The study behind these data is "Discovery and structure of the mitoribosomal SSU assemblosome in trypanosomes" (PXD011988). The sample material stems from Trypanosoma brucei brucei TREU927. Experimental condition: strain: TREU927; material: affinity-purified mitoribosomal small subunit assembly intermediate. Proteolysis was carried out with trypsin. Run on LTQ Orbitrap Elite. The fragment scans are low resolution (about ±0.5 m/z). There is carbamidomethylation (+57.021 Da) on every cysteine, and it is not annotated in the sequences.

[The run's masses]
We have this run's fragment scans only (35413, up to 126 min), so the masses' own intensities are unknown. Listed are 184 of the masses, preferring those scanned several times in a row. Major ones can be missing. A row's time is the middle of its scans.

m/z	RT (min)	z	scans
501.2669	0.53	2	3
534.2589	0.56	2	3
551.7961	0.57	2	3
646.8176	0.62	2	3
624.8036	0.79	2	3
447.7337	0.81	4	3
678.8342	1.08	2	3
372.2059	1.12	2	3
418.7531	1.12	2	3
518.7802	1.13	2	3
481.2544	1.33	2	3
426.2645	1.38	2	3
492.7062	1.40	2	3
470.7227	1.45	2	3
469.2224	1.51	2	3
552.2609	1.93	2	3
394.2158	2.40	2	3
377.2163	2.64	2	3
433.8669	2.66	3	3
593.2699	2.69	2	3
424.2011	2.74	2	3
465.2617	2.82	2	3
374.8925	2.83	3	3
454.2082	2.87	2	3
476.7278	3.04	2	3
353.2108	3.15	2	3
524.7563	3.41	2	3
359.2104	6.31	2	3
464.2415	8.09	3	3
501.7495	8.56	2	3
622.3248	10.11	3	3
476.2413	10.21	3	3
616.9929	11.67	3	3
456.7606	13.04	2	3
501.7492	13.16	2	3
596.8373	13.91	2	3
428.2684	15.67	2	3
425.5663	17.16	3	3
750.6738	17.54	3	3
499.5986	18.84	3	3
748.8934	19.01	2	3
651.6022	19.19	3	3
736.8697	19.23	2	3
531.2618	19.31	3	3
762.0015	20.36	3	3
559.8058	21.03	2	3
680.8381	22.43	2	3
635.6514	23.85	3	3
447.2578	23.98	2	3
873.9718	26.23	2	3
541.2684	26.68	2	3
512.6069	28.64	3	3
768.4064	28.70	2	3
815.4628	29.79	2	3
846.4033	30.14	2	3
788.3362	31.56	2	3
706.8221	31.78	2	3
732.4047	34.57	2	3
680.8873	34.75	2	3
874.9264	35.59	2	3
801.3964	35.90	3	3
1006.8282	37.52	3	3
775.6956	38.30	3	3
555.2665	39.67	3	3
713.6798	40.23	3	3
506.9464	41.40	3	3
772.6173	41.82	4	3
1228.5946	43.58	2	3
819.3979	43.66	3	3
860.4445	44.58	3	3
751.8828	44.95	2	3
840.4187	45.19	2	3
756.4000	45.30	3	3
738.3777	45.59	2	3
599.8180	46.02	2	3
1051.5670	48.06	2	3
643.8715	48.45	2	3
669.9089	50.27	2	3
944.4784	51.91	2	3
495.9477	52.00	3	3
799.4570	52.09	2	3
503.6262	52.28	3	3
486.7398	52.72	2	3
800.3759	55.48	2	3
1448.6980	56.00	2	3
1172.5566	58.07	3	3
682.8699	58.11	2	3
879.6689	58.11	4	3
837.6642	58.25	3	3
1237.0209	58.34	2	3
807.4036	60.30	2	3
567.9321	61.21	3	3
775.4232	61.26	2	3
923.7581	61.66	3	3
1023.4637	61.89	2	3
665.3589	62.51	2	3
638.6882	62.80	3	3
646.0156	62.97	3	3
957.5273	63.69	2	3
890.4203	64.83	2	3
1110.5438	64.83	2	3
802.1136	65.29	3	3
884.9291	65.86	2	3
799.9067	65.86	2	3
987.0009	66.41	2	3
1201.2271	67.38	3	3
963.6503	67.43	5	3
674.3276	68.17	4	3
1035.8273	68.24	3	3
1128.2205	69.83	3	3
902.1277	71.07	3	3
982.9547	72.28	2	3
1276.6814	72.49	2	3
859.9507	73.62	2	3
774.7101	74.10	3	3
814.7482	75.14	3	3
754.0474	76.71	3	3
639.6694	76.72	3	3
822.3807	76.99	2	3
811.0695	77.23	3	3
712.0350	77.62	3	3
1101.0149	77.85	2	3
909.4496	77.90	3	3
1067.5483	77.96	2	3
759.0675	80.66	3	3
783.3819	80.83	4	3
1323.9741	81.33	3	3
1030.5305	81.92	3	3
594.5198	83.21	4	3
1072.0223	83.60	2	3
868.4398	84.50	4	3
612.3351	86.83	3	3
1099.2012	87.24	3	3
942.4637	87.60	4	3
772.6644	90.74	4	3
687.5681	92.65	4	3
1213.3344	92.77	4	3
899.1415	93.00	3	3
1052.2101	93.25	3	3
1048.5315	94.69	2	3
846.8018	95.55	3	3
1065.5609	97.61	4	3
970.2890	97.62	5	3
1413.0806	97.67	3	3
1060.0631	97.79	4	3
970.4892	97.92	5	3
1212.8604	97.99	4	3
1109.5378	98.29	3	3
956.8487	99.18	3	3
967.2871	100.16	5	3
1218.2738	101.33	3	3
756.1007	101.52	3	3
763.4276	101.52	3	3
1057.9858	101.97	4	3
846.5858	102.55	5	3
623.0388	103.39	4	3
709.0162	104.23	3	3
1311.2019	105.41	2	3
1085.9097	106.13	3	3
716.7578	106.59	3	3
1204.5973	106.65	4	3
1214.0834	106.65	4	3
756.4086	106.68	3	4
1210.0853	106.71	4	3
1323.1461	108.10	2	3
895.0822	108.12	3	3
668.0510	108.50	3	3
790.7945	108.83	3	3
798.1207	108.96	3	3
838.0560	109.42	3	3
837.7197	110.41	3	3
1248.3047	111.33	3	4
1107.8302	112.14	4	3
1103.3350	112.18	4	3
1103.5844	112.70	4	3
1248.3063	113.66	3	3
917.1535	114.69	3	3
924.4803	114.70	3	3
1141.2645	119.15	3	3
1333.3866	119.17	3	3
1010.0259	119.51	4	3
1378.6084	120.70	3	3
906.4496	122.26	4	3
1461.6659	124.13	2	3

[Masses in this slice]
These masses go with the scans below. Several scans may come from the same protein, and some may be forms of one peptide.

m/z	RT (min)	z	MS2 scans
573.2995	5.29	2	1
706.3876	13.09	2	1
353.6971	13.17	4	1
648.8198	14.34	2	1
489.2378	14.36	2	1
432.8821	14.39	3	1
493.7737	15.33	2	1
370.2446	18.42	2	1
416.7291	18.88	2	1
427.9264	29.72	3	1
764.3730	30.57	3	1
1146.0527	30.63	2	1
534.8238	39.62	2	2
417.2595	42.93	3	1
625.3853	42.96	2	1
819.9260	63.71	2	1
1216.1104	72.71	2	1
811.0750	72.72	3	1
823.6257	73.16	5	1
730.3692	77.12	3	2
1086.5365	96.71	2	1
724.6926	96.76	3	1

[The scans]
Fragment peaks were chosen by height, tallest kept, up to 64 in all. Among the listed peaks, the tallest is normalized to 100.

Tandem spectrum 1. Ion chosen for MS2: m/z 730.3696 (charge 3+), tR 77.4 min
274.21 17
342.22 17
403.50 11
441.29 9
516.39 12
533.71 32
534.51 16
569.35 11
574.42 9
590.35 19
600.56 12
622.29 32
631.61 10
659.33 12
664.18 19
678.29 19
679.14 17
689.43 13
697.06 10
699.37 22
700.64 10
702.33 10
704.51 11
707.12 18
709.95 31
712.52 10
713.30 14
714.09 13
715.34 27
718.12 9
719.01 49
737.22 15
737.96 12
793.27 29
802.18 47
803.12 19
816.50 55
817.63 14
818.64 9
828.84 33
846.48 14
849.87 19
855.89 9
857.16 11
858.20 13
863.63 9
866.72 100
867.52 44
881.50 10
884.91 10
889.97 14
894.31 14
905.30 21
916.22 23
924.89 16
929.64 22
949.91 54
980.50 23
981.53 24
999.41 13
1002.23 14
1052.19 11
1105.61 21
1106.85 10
Identified fragments: y2+ (274.21); y4+ (516.39); y7+ (816.50); y8+ (929.64); y9++ (533.71); y10++ (590.35); y11++ (664.18); y13++ (802.18); y14++ (866.72); y15++ (916.22); y16++ (980.50); b15++ (894.31); b3-NH3+ (342.22); b4-NH3+ (441.29); b5-H2O+ (569.35); b6-NH3+ (699.37); y7+ iso1 (817.63)
Interpretation: QTEVEEFFLHLGQDIEVR
Probability correct: 0.99

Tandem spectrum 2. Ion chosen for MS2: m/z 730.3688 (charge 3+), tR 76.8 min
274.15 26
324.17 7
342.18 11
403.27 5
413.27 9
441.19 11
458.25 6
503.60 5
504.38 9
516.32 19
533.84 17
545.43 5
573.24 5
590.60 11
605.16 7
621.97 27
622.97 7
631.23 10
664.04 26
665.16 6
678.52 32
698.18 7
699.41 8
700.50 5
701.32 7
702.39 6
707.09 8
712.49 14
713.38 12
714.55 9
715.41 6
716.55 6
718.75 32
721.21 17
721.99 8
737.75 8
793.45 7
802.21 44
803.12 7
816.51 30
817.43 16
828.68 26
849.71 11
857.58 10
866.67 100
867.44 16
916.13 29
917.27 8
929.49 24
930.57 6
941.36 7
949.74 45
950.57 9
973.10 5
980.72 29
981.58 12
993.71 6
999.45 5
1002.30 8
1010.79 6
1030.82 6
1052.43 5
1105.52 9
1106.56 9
The same precursor as scan 1. The peaks in common include that scan's y8+, y9++, y10++, y11++, y13++, y14++, y15++ and y16++.
Identified fragments: y2+ (274.15); y3+ (403.27); y4+ (516.32); y7+ (816.51); y8+ (929.49); y9++ (533.84); y10++ (590.60); y11++ (664.04); y12++ (737.75); y13++ (802.21); y14++ (866.67); y15++ (916.13); y16++ (980.72); b4+ (458.25); y14-H2O++ (857.58); b3-NH3+ (342.18); b4-NH3+ (441.19); b9-H2O+ (1105.52); b10-H2O++ (621.97); b11-H2O++ (678.52); b12-H2O++ (707.09); b16-H2O++ (949.74); y5+ or b10++ (631.23); y7+ iso1 (817.43); y8+ iso1 (930.57)
Interpretation: QTEVEEFFLHLGQDIEVR
Probability correct: 0.99

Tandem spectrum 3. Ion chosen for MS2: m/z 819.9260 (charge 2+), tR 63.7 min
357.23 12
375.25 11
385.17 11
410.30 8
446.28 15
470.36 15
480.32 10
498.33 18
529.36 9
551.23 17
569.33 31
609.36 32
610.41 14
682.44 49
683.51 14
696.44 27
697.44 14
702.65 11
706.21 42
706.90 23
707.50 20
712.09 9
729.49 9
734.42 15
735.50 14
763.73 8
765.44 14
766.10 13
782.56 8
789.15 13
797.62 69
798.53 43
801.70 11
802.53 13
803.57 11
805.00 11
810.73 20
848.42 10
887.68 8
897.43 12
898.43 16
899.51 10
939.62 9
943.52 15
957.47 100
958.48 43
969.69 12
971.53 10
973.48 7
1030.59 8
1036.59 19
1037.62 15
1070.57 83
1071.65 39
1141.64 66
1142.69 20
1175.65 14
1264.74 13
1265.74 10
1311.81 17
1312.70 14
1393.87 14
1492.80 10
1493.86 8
Identified fragments: y3+ (375.25); y4+ (446.28); y5+ (609.36); y6+ (696.44); y7+ (797.62); y8+ (957.47); y9+ (1070.57); y10+ (1141.64); y12+ (1311.81); y13++ (706.21); b4+ (385.17); b5+ (498.33); b6+ (569.33); b7+ (682.44); b9+ (943.52); b10+ (1030.59); b12+ (1264.74); b14+ (1492.80); b5-H2O+ (480.32); b11-H2O+ (1175.65); a5+ (470.36); a4+ or y3-H2O+ (357.23); y5+ iso1 (610.41); b7+ iso1 (683.51); y6+ iso1 (697.44); y7+ iso1 (798.53); y8+ iso1 (958.48); y9+ iso1 (1071.65); y10+ iso1 (1142.69); b12+ iso1 (1265.74); y12+ iso1 (1312.70); b14+ iso1 (1493.86)
Interpretation: DLVGLALCTSYAEVK
Probability correct: 0.99

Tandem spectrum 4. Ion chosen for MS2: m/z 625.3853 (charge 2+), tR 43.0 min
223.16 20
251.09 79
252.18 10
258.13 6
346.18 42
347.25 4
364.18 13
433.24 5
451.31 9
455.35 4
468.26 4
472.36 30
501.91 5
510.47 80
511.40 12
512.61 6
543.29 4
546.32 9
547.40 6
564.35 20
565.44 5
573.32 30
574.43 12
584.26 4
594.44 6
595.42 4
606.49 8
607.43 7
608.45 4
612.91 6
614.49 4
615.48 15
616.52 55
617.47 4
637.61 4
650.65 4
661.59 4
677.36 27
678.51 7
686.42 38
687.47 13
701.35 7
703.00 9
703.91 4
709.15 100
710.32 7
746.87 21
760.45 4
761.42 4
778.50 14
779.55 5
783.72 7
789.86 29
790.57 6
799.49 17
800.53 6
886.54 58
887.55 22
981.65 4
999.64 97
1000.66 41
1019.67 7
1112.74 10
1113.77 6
Identified fragments: y4+ (472.36); y5+ (573.32); y6+ (686.42); y7+ (799.49); y8+ (886.54); y9+ (999.64); y10+ (1112.74); b2+ (251.09); b3+ (364.18); b4+ (451.31); b5+ (564.35); b6+ (677.36); b7+ (778.50); y4-NH3+ (455.35); y9-H2O+ (981.65); b3-H2O+ (346.18); b4-H2O+ (433.24); b5-H2O+ (546.32); b7-H2O+ (760.45); a2+ (223.16); precursor-H2O++ (616.52); b5+ iso1 (565.44); y5+ iso1 (574.43); b6+ iso1 (678.51); y6+ iso1 (687.47); b7+ iso1 (779.55); y7+ iso1 (800.53); y8+ iso1 (887.55); y9+ iso1 (1000.66); y10+ iso1 (1113.77)
Interpretation: HLLSLLTPSLR
Probability correct: 0.99

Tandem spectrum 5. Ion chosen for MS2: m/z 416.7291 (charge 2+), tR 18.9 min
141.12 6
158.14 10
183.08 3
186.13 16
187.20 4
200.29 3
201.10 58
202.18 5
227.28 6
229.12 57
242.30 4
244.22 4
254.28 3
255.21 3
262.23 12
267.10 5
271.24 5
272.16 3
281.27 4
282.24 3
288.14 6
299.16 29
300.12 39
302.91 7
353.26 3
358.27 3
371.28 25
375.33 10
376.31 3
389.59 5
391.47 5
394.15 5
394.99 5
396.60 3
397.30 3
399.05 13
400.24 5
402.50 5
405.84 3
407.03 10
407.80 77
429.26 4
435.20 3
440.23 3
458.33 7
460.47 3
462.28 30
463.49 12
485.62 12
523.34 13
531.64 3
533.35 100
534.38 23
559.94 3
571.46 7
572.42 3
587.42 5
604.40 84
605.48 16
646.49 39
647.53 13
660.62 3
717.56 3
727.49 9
Identified fragments: y2+ (262.23); y3+ (375.33); y4+ (462.28); y5+ (533.35); y6+ (604.40); y7+ (717.56); b2+ (229.12); b3+ (300.12); b4+ (371.28); b5+ (458.33); b6+ (571.46); y1-NH3+ (158.14); y2-H2O+ (244.22); y3-NH3+ (358.27); b4-H2O+ (353.26); b5-H2O+ (440.23); a2+ (201.10); precursor-H2O++ (407.80); y3+ iso1 (376.31); y5+ iso1 (534.38); b6+ iso1 (572.42); y6+ iso1 (605.48)
Interpretation: DLAASLSR
Probability correct: 0.99

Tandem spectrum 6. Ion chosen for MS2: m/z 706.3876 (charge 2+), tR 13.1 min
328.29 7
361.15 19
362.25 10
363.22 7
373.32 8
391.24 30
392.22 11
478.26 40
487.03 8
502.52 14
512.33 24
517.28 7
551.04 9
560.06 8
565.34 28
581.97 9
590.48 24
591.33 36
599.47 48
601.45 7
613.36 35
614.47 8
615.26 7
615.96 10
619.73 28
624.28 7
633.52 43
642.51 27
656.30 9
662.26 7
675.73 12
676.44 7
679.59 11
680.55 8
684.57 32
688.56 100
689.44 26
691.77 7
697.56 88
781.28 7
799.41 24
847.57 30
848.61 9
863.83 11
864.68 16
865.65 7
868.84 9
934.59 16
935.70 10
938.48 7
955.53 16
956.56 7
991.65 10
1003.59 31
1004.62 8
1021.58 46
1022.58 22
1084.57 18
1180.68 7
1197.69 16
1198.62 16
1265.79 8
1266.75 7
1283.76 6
Identified fragments: y3+ (391.24); y4+ (478.26); y5+ (565.34); y7+ (799.41); y8+ (955.53); y9+ (1084.57); y10+ (1197.69); y10++ (599.47); b3+ (328.29); b5+ (613.36); b7+ (847.57); b8+ (934.59); b9+ (1021.58); b10++ (560.06); b11+ (1265.79); b11++ (633.52); y3-H2O+ (373.32); y7-H2O+ (781.28); y8-NH3+ (938.48); y10-NH3+ (1180.68); y10-H2O++ (590.48); b9-H2O+ (1003.59); precursor-H2O++ (697.56); y3+ iso1 (392.22); b5+ iso1 (614.47); b7+ iso1 (848.61); b8+ iso1 (935.70); y8+ iso1 (956.56); b9+ iso1 (1022.58); b11+ iso1 (1266.75)
Interpretation: TILERPHSSPFK
Probability correct: 0.99

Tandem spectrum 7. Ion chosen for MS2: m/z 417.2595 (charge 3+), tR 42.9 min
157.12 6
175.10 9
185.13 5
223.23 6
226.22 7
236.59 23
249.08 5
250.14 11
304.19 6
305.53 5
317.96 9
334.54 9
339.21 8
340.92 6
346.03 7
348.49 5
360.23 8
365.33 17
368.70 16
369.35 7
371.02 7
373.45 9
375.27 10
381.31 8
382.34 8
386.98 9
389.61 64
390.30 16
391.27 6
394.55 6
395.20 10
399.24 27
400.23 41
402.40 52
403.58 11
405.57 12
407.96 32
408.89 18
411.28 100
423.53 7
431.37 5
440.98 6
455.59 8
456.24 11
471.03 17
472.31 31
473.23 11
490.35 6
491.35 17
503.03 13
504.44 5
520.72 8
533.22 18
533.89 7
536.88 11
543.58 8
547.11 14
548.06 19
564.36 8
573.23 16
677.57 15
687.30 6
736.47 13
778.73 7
Same neutral mass as scan 4, at another charge and at about the same time. Shared peaks include scan 4's b5+, b6+, y4+ and y5+.
Identified fragments: y1+ (175.10); y3+ (375.27); y4+ (472.31); y5+ (573.23); y7++ (400.23); b4++ (226.22); b5+ (564.36); b6+ (677.57); b6++ (339.21); b7++ (389.61); y1-H2O+ (157.12); a2+ (223.23); precursor-H2O+++ (411.28); y4+ iso1 (473.23)
Interpretation: HLLSLLTPSLR
Probability correct: 0.98

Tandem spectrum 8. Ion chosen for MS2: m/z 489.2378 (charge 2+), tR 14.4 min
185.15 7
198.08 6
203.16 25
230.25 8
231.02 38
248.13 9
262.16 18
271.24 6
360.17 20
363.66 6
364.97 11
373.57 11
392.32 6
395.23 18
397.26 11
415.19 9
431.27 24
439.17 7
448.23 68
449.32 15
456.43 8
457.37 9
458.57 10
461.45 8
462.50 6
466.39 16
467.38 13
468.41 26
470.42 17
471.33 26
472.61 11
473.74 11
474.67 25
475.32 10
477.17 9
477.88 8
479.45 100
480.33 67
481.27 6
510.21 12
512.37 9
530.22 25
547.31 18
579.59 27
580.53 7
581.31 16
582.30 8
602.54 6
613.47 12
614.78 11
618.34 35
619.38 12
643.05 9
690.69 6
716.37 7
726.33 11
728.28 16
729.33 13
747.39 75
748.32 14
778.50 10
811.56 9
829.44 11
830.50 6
Identified fragments: y2+ (262.16); y3+ (448.23); y4+ (547.31); y5+ (618.34); y6+ (747.39); b2+ (231.02); b3+ (360.17); b4+ (431.27); b5+ (530.22); b6+ (716.37); a2+ (203.16); y3+ iso1 (449.32); y5+ iso1 (619.38); y6+ iso1 (748.32)
Interpretation: TEEAVWSR
Probability correct: 0.99

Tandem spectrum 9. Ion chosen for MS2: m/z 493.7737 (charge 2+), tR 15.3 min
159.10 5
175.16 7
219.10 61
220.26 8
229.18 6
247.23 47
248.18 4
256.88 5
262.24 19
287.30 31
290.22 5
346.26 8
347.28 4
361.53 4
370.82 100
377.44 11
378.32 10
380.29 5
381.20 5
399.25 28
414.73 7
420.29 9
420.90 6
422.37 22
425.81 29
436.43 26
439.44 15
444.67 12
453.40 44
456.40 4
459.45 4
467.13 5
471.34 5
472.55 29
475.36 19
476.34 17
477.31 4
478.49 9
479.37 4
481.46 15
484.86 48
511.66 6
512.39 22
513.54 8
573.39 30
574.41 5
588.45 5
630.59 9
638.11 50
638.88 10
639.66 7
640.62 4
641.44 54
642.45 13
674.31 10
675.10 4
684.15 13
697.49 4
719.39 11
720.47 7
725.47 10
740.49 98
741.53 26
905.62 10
Identified fragments: y1+ (175.16); y2+ (262.24); y3+ (399.25); y4+ (512.39); y4++ (256.88); y5+ (641.44); y6+ (740.49); y6++ (370.82); y7++ (420.29); b2+ (247.23); b3+ (346.26); b4+ (475.36); b5+ (588.45); b6+ (725.47); y3-H2O+ (381.20); b2-H2O+ (229.18); a2+ (219.10); a6+ (697.49); precursor-H2O++ (484.86); y4+ iso1 (513.54); y5+ iso1 (642.45); y6+ iso1 (741.53)
Interpretation: FVVELHSR
Probability correct: 0.99

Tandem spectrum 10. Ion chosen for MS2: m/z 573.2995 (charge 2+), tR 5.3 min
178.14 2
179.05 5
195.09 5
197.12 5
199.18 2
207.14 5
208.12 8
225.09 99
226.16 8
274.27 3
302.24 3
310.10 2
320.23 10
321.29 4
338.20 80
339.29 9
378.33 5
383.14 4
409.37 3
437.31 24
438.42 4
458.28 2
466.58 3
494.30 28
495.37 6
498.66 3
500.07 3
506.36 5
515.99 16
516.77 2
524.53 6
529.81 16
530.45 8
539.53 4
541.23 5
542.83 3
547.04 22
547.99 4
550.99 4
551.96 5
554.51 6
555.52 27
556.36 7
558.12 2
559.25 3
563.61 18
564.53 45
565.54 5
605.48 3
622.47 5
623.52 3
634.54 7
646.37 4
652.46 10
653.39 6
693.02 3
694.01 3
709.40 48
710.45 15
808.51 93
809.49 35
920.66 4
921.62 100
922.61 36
Identified fragments: y4+ (494.30); y6+ (709.40); y7+ (808.51); y8+ (921.62); y9++ (529.81); b2+ (225.09); b3+ (338.20); b4+ (437.31); b6+ (652.46); b2-H2O+ (207.14); b3-H2O+ (320.23); b5-H2O+ (506.36); a2+ (197.12); a4+ (409.37); precursor-H2O++ (564.53); b4+ iso1 (438.42); y4+ iso1 (495.37); y6+ iso1 (710.45); y7+ iso1 (809.49); y8+ iso1 (922.61)
Interpretation: SHIVSQPSYK
Probability correct: 0.99

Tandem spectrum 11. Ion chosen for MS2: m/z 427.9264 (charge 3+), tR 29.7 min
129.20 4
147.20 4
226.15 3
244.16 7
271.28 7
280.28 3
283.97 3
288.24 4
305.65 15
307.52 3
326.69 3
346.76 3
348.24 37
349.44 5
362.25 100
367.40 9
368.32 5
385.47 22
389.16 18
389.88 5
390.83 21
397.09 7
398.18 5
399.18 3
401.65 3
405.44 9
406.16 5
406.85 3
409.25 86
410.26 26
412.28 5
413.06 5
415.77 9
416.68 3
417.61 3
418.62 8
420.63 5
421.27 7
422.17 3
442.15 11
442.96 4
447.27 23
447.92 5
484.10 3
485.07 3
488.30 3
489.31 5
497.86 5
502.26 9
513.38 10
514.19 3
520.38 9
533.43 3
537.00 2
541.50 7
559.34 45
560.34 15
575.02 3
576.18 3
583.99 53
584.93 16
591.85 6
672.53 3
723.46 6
Identified fragments: y2+ (288.24); y3+ (389.16); y4+ (502.26); y5+ (559.34); y6+ (672.53); y7++ (385.47); y11+++ (409.25); b5+ (513.38); b6++ (305.65); b7+ (723.46); b7++ (362.25); b8++ (390.83); b9++ (447.27); b5+ iso1 (514.19); y5+ iso1 (560.34)
Interpretation: GRLGEPLGLTIR
Probability correct: 0.99

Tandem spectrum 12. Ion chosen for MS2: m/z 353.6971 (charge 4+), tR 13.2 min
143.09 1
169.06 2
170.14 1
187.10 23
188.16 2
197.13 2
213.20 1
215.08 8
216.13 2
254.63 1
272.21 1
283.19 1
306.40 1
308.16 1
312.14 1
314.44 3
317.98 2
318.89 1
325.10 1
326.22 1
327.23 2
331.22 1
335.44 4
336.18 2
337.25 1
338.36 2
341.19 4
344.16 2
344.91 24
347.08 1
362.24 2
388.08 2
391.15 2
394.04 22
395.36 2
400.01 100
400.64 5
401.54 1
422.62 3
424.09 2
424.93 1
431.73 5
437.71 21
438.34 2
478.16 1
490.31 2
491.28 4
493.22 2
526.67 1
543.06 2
Identified fragments: y3+ (391.15); y11+++ (437.71); b2+ (215.08); y10-H2O+++ (394.04); b2-H2O+ (197.13); a2+ (187.10); y7++ or y10+++ (400.01)
Interpretation: TILERPHSSPFK
Probability correct: 0.99

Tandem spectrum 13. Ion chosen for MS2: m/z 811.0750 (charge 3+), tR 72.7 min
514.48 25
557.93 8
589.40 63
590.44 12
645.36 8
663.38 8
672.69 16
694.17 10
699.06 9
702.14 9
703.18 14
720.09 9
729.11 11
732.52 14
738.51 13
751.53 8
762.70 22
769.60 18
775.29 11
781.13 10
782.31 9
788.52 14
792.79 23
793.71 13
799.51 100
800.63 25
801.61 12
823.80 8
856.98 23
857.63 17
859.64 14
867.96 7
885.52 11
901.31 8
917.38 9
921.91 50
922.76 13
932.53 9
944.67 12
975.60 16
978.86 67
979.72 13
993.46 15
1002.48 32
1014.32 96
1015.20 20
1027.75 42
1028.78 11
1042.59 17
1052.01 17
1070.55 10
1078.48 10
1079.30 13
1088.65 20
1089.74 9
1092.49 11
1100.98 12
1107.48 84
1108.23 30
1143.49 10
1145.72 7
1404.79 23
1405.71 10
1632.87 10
Identified fragments: y5+ (589.40); y7+ (799.51); y9+ (1027.75); y9++ (514.48); y10++ (557.93); y13++ (672.69); y14++ (729.11); y18++ (944.67); b6+ (645.36); b7+ (732.52); b9+ (975.60); b10+ (1088.65); b11+ (1145.72); b14+ (1404.79); b14++ (703.18); b15++ (751.53); b16+ (1632.87); b18++ (921.91); b10-H2O+ (1070.55); b14-H2O++ (694.17); b21++ or y21++ (1100.98); y5+ iso1 (590.44); y7+ iso1 (800.63); y9+ iso1 (1028.78); b10+ iso1 (1089.74); b14+ iso1 (1405.71)
Interpretation: VMVVDTSNEIGGDSPMPLPFLGR
Probability correct: 0.90

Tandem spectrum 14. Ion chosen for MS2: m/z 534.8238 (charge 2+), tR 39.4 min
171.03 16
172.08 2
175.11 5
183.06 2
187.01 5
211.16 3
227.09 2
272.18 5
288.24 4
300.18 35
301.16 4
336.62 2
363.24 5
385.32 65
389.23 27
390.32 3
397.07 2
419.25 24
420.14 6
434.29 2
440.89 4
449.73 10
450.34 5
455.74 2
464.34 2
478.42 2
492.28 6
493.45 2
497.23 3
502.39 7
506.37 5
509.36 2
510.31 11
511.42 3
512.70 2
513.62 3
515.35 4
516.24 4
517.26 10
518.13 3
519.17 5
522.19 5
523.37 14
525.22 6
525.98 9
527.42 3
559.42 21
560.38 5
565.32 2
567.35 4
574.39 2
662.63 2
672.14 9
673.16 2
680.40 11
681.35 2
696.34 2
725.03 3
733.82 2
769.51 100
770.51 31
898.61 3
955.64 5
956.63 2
Against scan 11, this peptide measures about 213.12 Da lighter. The peaks in common include scan 11's y2+, y3+, y4+, y5+ and y7++. Shifted by that mass: that scan's b5+ to 300.18 (b3+ here), b7+ to 510.31 (b5+ here).
Identified fragments: y1+ (175.11); y2+ (288.24); y3+ (389.23); y4+ (502.39); y5+ (559.42); y7+ (769.51); y7++ (385.32); y8+ (898.61); y8++ (449.73); y9+ (955.64); y9++ (478.42); b2+ (171.03); b3+ (300.18); b5+ (510.31); b6+ (567.35); b7+ (680.40); b5-H2O+ (492.28); a3+ (272.18); precursor-H2O++ (525.98); y3+ iso1 (390.32); b5-H2O+ iso1 (493.45); b5+ iso1 (511.42); y5+ iso1 (560.38); b7+ iso1 (681.35); y7+ iso1 (770.51); y9+ iso1 (956.63)
Interpretation: LGEPLGLTIR
Probability correct: 0.99

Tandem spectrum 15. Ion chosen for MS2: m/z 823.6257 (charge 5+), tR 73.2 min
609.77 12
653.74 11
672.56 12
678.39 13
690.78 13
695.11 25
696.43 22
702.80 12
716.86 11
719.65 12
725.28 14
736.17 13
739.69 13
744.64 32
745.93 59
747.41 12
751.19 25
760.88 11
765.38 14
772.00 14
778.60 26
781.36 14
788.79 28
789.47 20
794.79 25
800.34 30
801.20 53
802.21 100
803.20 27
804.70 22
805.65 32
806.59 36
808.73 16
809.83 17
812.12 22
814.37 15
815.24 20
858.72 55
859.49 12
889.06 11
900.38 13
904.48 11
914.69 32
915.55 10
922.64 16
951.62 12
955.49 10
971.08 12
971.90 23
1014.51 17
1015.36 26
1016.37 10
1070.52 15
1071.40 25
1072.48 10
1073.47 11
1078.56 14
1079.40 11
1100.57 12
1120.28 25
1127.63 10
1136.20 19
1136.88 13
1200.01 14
Identified fragments: y6+ (747.41); y14++ (744.64); y17++ (914.69); y22+++ (800.34); b7+ (678.39); b16++ (802.21); b17++ (858.72); y15++ or b23+++ (801.20); y19++ or b10-H2O+ (1014.51)
Interpretation: GVHLVATCHGESLAGLLQNQSLNLLVGGTAHAFLSNEER at M+1
Probability correct: 0.70
Close rivals: GVHLVATCHGESLAGLLQN[Deamidated]QSLNLLVGGTAHAFLSNEER (0.10); another sequence or form (0.20)
A deamidated peptide is hard to tell from a heavier isotope of the unmodified one.

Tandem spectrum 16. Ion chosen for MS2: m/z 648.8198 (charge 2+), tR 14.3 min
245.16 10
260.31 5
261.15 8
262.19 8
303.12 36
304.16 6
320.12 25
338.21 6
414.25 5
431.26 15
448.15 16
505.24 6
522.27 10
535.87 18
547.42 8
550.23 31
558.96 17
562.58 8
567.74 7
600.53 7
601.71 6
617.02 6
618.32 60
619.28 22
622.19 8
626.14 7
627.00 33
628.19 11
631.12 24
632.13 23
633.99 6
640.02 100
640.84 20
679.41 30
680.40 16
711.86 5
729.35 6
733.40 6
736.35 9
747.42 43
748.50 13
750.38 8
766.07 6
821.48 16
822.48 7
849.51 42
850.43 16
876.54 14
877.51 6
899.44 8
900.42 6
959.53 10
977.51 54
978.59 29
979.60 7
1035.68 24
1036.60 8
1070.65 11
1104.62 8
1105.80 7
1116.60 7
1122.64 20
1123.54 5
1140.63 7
Against scan 8, the neutral mass is about 319.16 Da heavier. Shared peaks include that scan's y3+, y4+, y5+ and y6+. Shifted by that mass: that scan's b2+ to 550.23 (b4+ here), b3+ to 679.41 (b5+ here), b4+ to 750.38 (b6+ here), b5+ to 849.51 (b7+ here), b6+ to 1035.68 (b8+ here).
Identified fragments: y3+ (448.15); y4+ (547.42); y5+ (618.32); y6+ (747.42); y7+ (876.54); y8+ (977.51); b2+ (320.12); b4+ (550.23); b5+ (679.41); b6+ (750.38); b7+ (849.51); b8+ (1035.68); b9+ (1122.64); y2-NH3+ (245.16); y3-NH3+ (431.26); y5-H2O+ (600.53); y6-H2O+ (729.35); y8-H2O+ (959.53); y9-NH3+ (1116.60); b2-NH3+ (303.12); b6-NH3+ (733.40); b9-H2O+ (1104.62); a4+ (522.27); a7+ (821.48); precursor-H2O++ (640.02); y5+ iso1 (619.28); b5+ iso1 (680.40); y6+ iso1 (748.50); b7+ iso1 (850.43); y7+ iso1 (877.51); y8+ iso1 (978.59); b8+ iso1 (1036.60); b9-H2O+ iso1 (1105.80); b9+ iso1 (1123.54)
Interpretation: YRTEEAVWSR
Probability correct: 0.99

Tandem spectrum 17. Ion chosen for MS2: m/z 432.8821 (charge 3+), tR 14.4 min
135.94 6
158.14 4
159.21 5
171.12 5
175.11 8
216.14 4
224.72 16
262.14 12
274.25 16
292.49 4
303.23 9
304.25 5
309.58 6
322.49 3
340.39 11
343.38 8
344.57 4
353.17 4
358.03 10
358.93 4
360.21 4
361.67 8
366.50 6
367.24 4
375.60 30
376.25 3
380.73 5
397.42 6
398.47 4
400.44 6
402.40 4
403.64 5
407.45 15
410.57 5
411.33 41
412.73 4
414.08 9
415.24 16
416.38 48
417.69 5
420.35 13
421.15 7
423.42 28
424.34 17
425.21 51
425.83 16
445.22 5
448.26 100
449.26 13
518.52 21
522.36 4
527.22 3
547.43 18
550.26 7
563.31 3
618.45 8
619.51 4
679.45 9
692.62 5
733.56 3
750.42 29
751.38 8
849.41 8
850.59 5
The same neutral mass as scan 16, at another charge and at about the same time. Shared peaks include that scan's b4+, b5+, b6+, b7+, y3+, y4+ and y5+.
Identified fragments: y1+ (175.11); y2+ (262.14); y3+ (448.26); y3++ (224.72); y4+ (547.43); y4++ (274.25); y5+ (618.45); b4+ (550.26); b5+ (679.45); b5++ (340.39); b6+ (750.42); b6++ (375.60); b7+ (849.41); b7++ (425.21); b8++ (518.52); b2-NH3+ (303.23); b7-H2O++ (416.38); imm(W) (159.21); y3+ iso1 (449.26); y5+ iso1 (619.51); b6+ iso1 (751.38); b7+ iso1 (850.59)
Interpretation: YRTEEAVWSR
Probability correct: 0.99

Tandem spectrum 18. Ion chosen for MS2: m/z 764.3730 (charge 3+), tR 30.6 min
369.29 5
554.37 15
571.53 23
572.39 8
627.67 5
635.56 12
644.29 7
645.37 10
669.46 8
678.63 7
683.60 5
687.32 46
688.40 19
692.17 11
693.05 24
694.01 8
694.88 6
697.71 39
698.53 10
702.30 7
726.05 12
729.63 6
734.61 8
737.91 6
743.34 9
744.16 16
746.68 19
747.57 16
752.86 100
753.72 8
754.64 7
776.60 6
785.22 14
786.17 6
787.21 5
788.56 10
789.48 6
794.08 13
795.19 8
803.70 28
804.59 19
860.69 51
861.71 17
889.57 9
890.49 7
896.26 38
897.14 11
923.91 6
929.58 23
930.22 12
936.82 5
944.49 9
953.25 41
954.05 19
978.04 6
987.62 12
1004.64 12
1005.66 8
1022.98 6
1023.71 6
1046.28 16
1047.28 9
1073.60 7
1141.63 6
Identified fragments: y7+ (687.32); y8+ (788.56); y9+ (889.57); y10+ (1004.64); y11+ (1141.63); y11++ (571.53); y13++ (678.63); y16++ (860.69); y17++ (896.26); y18++ (953.25); y19++ (1046.28); y19+++ (697.71); b11++ (644.29); b17++ (929.58); y14-H2O++ (737.91); b3-H2O+ (369.29); b12-H2O++ (693.05); b13-H2O++ (743.34); b14-H2O++ (794.08); b18-H2O++ (978.04); y13-H2O++ or y7-H2O+ (669.46); y7+ iso1 (688.40); y8+ iso1 (789.48); y10+ iso1 (1005.66)
Interpretation: EAWNAINHTLHDTTPGVDATK
Probability correct: 0.99

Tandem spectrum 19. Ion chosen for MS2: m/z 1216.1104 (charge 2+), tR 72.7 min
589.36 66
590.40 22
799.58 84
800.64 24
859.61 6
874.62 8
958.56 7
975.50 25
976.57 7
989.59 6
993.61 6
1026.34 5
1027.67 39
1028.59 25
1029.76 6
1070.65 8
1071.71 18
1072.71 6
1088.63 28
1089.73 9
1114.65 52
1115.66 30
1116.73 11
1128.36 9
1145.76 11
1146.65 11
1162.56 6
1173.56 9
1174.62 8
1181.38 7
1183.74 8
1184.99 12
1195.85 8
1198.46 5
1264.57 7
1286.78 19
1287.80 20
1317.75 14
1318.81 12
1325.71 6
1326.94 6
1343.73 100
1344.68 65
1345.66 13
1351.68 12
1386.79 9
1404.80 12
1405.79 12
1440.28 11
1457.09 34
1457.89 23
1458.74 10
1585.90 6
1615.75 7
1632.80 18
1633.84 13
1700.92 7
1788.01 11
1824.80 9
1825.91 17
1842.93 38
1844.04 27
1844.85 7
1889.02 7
The same neutral mass as scan 13, at another charge and at about the same time. Shared peaks include that scan's b9+, b10+, b11+, b14+, b16+, y5+, y7+ and y9+.
Identified fragments: y5+ (589.36); y7+ (799.58); y9+ (1027.67); y10+ (1114.65); y12+ (1286.78); y13+ (1343.73); y15+ (1585.90); b9+ (975.50); b10+ (1088.63); b11+ (1145.76); b13+ (1317.75); b14+ (1404.80); b16+ (1632.80); b18+ (1842.93); y13-H2O+ (1325.71); b9-NH3+ (958.56); b10-H2O+ (1070.65); b10-NH3+ (1071.71); b14-H2O+ (1386.79); b16-NH3+ (1615.75); b18-NH3+ (1825.91); y5+ iso1 (590.40); y7+ iso1 (800.64); b9+ iso1 (976.57); y9+ iso1 (1028.59); b10-NH3+ iso1 (1072.71); b10+ iso1 (1089.73); y10+ iso1 (1115.66); b13+ iso1 (1318.81); y13+ iso1 (1344.68); b14+ iso1 (1405.79); b16+ iso1 (1633.84); b18+ iso1 (1844.04)
Interpretation: VMVVDTSNEIGGDSPMPLPFLGR
Probability correct: 0.90

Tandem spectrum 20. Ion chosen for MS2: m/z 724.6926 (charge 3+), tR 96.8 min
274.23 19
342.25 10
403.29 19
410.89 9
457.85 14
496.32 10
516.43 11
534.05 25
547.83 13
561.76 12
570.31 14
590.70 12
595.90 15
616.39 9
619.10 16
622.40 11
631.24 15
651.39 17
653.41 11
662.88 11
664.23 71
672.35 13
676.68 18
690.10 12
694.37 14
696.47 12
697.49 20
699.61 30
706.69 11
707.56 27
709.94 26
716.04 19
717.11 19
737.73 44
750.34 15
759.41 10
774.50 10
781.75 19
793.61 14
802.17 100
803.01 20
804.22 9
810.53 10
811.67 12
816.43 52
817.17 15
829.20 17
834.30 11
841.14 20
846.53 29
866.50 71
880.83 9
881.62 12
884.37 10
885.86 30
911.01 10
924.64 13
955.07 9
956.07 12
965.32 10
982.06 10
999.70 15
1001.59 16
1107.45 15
Compared with scan 2, the neutral mass is about 17.03 Da lighter. Recurring here: that scan's y3+, y4+, y7+, y9++, y11++, y12++, y13++ and y14++.
Identified fragments: y2+ (274.23); y3+ (403.29); y4+ (516.43); y5+ (631.24); y6+ (759.41); y7+ (816.43); y9++ (534.05); y11++ (664.23); y12++ (737.73); y13++ (802.17); y14++ (866.50); b3+ (342.25); b5+ (570.31); b10++ (622.40); b12++ (707.56); b14++ (829.20); b17++ (999.70)
Interpretation: [Gln->pyro-Glu]-QTEVEEFFLHLGQDIEVR
Probability correct: 0.99

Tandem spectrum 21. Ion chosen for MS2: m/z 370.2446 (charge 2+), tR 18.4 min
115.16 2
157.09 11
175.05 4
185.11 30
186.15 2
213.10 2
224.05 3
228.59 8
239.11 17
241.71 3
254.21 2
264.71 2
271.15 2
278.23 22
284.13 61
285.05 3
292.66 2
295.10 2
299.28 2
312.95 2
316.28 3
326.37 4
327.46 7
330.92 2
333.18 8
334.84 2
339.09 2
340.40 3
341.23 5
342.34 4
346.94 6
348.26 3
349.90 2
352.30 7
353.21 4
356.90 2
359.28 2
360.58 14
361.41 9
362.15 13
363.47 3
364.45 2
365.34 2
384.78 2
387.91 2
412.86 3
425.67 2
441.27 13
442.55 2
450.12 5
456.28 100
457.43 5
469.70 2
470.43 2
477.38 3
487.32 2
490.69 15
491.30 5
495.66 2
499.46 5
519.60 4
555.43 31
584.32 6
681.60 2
Identified fragments: y1+ (175.05); y3+ (359.28); y4+ (456.28); y4++ (228.59); y5+ (555.43); y5++ (278.23); b2+ (185.11); b3+ (284.13); y3-H2O+ (341.23); a2+ or y1-H2O+ (157.09); precursor-NH3++ (362.15); y4+ iso1 (457.43)
Interpretation: ALVPLAR
Probability correct: 0.75
Close rivals: another sequence or form (0.25)

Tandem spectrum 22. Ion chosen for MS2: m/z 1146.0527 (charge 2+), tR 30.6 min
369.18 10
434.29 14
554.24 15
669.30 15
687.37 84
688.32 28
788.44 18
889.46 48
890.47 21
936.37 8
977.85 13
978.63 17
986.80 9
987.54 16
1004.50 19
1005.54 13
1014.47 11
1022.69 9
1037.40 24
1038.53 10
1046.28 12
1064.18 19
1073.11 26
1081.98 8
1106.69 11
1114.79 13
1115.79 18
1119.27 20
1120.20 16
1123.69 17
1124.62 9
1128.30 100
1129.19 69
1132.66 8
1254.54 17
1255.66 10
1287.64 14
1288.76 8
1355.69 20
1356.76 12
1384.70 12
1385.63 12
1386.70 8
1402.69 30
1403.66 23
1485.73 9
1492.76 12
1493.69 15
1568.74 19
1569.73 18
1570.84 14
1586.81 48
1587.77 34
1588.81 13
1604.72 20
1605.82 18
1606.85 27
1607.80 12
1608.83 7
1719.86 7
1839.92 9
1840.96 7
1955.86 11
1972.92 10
The same neutral mass as scan 18, at another charge and at about the same time. The peaks in common include that scan's y7+, y8+, y9+, y10+ and y19++.
Identified fragments: y4+ (434.29); y7+ (687.37); y8+ (788.44); y9+ (889.46); y10+ (1004.50); y12+ (1254.54); y13+ (1355.69); y14+ (1492.76); y15+ (1606.85); y16+ (1719.86); y19++ (1046.28); b8+ (936.37); b9+ (1037.40); b11+ (1287.64); b12+ (1402.69); b14+ (1604.72); b18+ (1972.92); b19++ (1022.69); b3-H2O+ (369.18); b5-H2O+ (554.24); b10-H2O+ (1132.66); b12-H2O+ (1384.70); b12-NH3+ (1385.63); b13-H2O+ (1485.73); b14-H2O+ (1586.81); b17-H2O+ (1839.92); b18-NH3+ (1955.86); y7-H2O+ or y13-H2O++ (669.30); y7+ iso1 (688.32); y9+ iso1 (890.47); y10+ iso1 (1005.54); b9+ iso1 (1038.53); y12+ iso1 (1255.66); b11+ iso1 (1288.76); y13+ iso1 (1356.76); b12-NH3+ iso1 (1386.70); b12+ iso1 (1403.66); b14-H2O+ iso1 (1587.77); b14+ iso1 (1605.82); y15+ iso1 (1607.80)
Interpretation: EAWNAINHTLHDTTPGVDATK
Probability correct: 0.99

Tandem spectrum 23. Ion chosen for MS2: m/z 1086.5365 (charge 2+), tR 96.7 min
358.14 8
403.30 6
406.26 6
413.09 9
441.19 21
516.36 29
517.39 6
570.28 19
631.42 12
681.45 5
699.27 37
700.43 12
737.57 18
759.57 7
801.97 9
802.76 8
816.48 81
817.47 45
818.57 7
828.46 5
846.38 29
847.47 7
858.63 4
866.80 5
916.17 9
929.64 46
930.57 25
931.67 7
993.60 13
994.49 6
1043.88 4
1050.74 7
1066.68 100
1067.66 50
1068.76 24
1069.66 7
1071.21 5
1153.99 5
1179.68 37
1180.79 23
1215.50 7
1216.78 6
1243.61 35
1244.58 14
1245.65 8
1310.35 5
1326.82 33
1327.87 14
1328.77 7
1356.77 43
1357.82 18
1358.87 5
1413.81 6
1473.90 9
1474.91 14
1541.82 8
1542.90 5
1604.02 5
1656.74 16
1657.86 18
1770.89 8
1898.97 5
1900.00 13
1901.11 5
The same neutral mass as scan 20, in a different charge state and at about the same time. The peaks in common include scan 20's b5+, y3+, y4+, y5+, y6+, y7+, y12++ and y13++.
Identified fragments: y3+ (403.30); y4+ (516.36); y5+ (631.42); y6+ (759.57); y7+ (816.48); y8+ (929.64); y9+ (1066.68); y10+ (1179.68); y11+ (1326.82); y12+ (1473.90); y12++ (737.57); y13++ (801.97); y15++ (916.17); b4+ (441.19); b5+ (570.28); b6+ (699.27); b7+ (846.38); b8+ (993.60); b10+ (1243.61); b11+ (1356.77); b12+ (1413.81); b13+ (1541.82); b14+ (1656.74); b16+ (1898.97); b6-H2O+ (681.45); b7-H2O+ (828.46); y4+ iso1 (517.39); b6+ iso1 (700.43); y7+ iso1 (817.47); b7+ iso1 (847.47); y8+ iso1 (930.57); b8+ iso1 (994.49); y9+ iso1 (1067.66); y10+ iso1 (1180.79); b10+ iso1 (1244.58); y11+ iso1 (1327.87); b11+ iso1 (1357.82); b13+ iso1 (1542.90); b14+ iso1 (1657.86)
Interpretation: [Gln->pyro-Glu]-QTEVEEFFLHLGQDIEVR
Probability correct: 0.99

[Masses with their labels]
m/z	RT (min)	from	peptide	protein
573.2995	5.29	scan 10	SHIVSQPSYK	Tb06.2N9.620
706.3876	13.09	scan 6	TILERPHSSPFK	Tb06.2N9.620
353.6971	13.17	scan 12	TILERPHSSPFK	Tb06.2N9.620
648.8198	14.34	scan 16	YRTEEAVWSR	Tb06.2N9.620
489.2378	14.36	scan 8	TEEAVWSR	Tb06.2N9.620
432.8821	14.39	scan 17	YRTEEAVWSR	Tb06.2N9.620
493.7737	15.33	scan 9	FVVELHSR	Tb06.2N9.620
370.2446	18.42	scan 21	ALVPLAR (uncertain)	Tb06.2N9.620, if the peptide is right
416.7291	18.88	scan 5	DLAASLSR	Tb06.2N9.620
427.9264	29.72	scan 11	GRLGEPLGLTIR	Tb06.2N9.620
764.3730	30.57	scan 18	EAWNAINHTLHDTTPGVDATK	Tb06.2N9.620
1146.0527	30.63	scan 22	EAWNAINHTLHDTTPGVDATK	Tb06.2N9.620
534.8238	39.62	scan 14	LGEPLGLTIR	Tb06.2N9.620
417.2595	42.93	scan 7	HLLSLLTPSLR	Tb06.2N9.620
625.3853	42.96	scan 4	HLLSLLTPSLR	Tb06.2N9.620
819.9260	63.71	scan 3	DLVGLALCTSYAEVK	Tb06.2N9.620
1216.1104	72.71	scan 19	VMVVDTSNEIGGDSPMPLPFLGR	Tb06.2N9.620
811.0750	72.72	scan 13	VMVVDTSNEIGGDSPMPLPFLGR	Tb06.2N9.620
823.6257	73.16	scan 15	GVHLVATCHGESLAGLLQNQSLNLLVGGTAHAFLSNEER at M+1 (uncertain)	Tb06.2N9.620
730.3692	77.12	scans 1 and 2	QTEVEEFFLHLGQDIEVR	Tb06.2N9.620
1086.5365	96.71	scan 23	[Gln->pyro-Glu]-QTEVEEFFLHLGQDIEVR	Tb06.2N9.620
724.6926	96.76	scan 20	[Gln->pyro-Glu]-QTEVEEFFLHLGQDIEVR	Tb06.2N9.620

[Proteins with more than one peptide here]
- Scans 1, 2, 3, 4, 5, 6, 7, 8, 9, 10, 11, 12, 13, 14, 15, 16, 17, 18, 19, 20, 22 and 23: 14 peptides of AAA+ ATPase domain-containing protein (Tb06.2N9.620, Q584X8). These scans cover residues 16-25, 30-50, 58-111, 157-168, 205-212, 219-241, 290-328 and 337-356 of its 470 residues. Scan 21 may belong here too.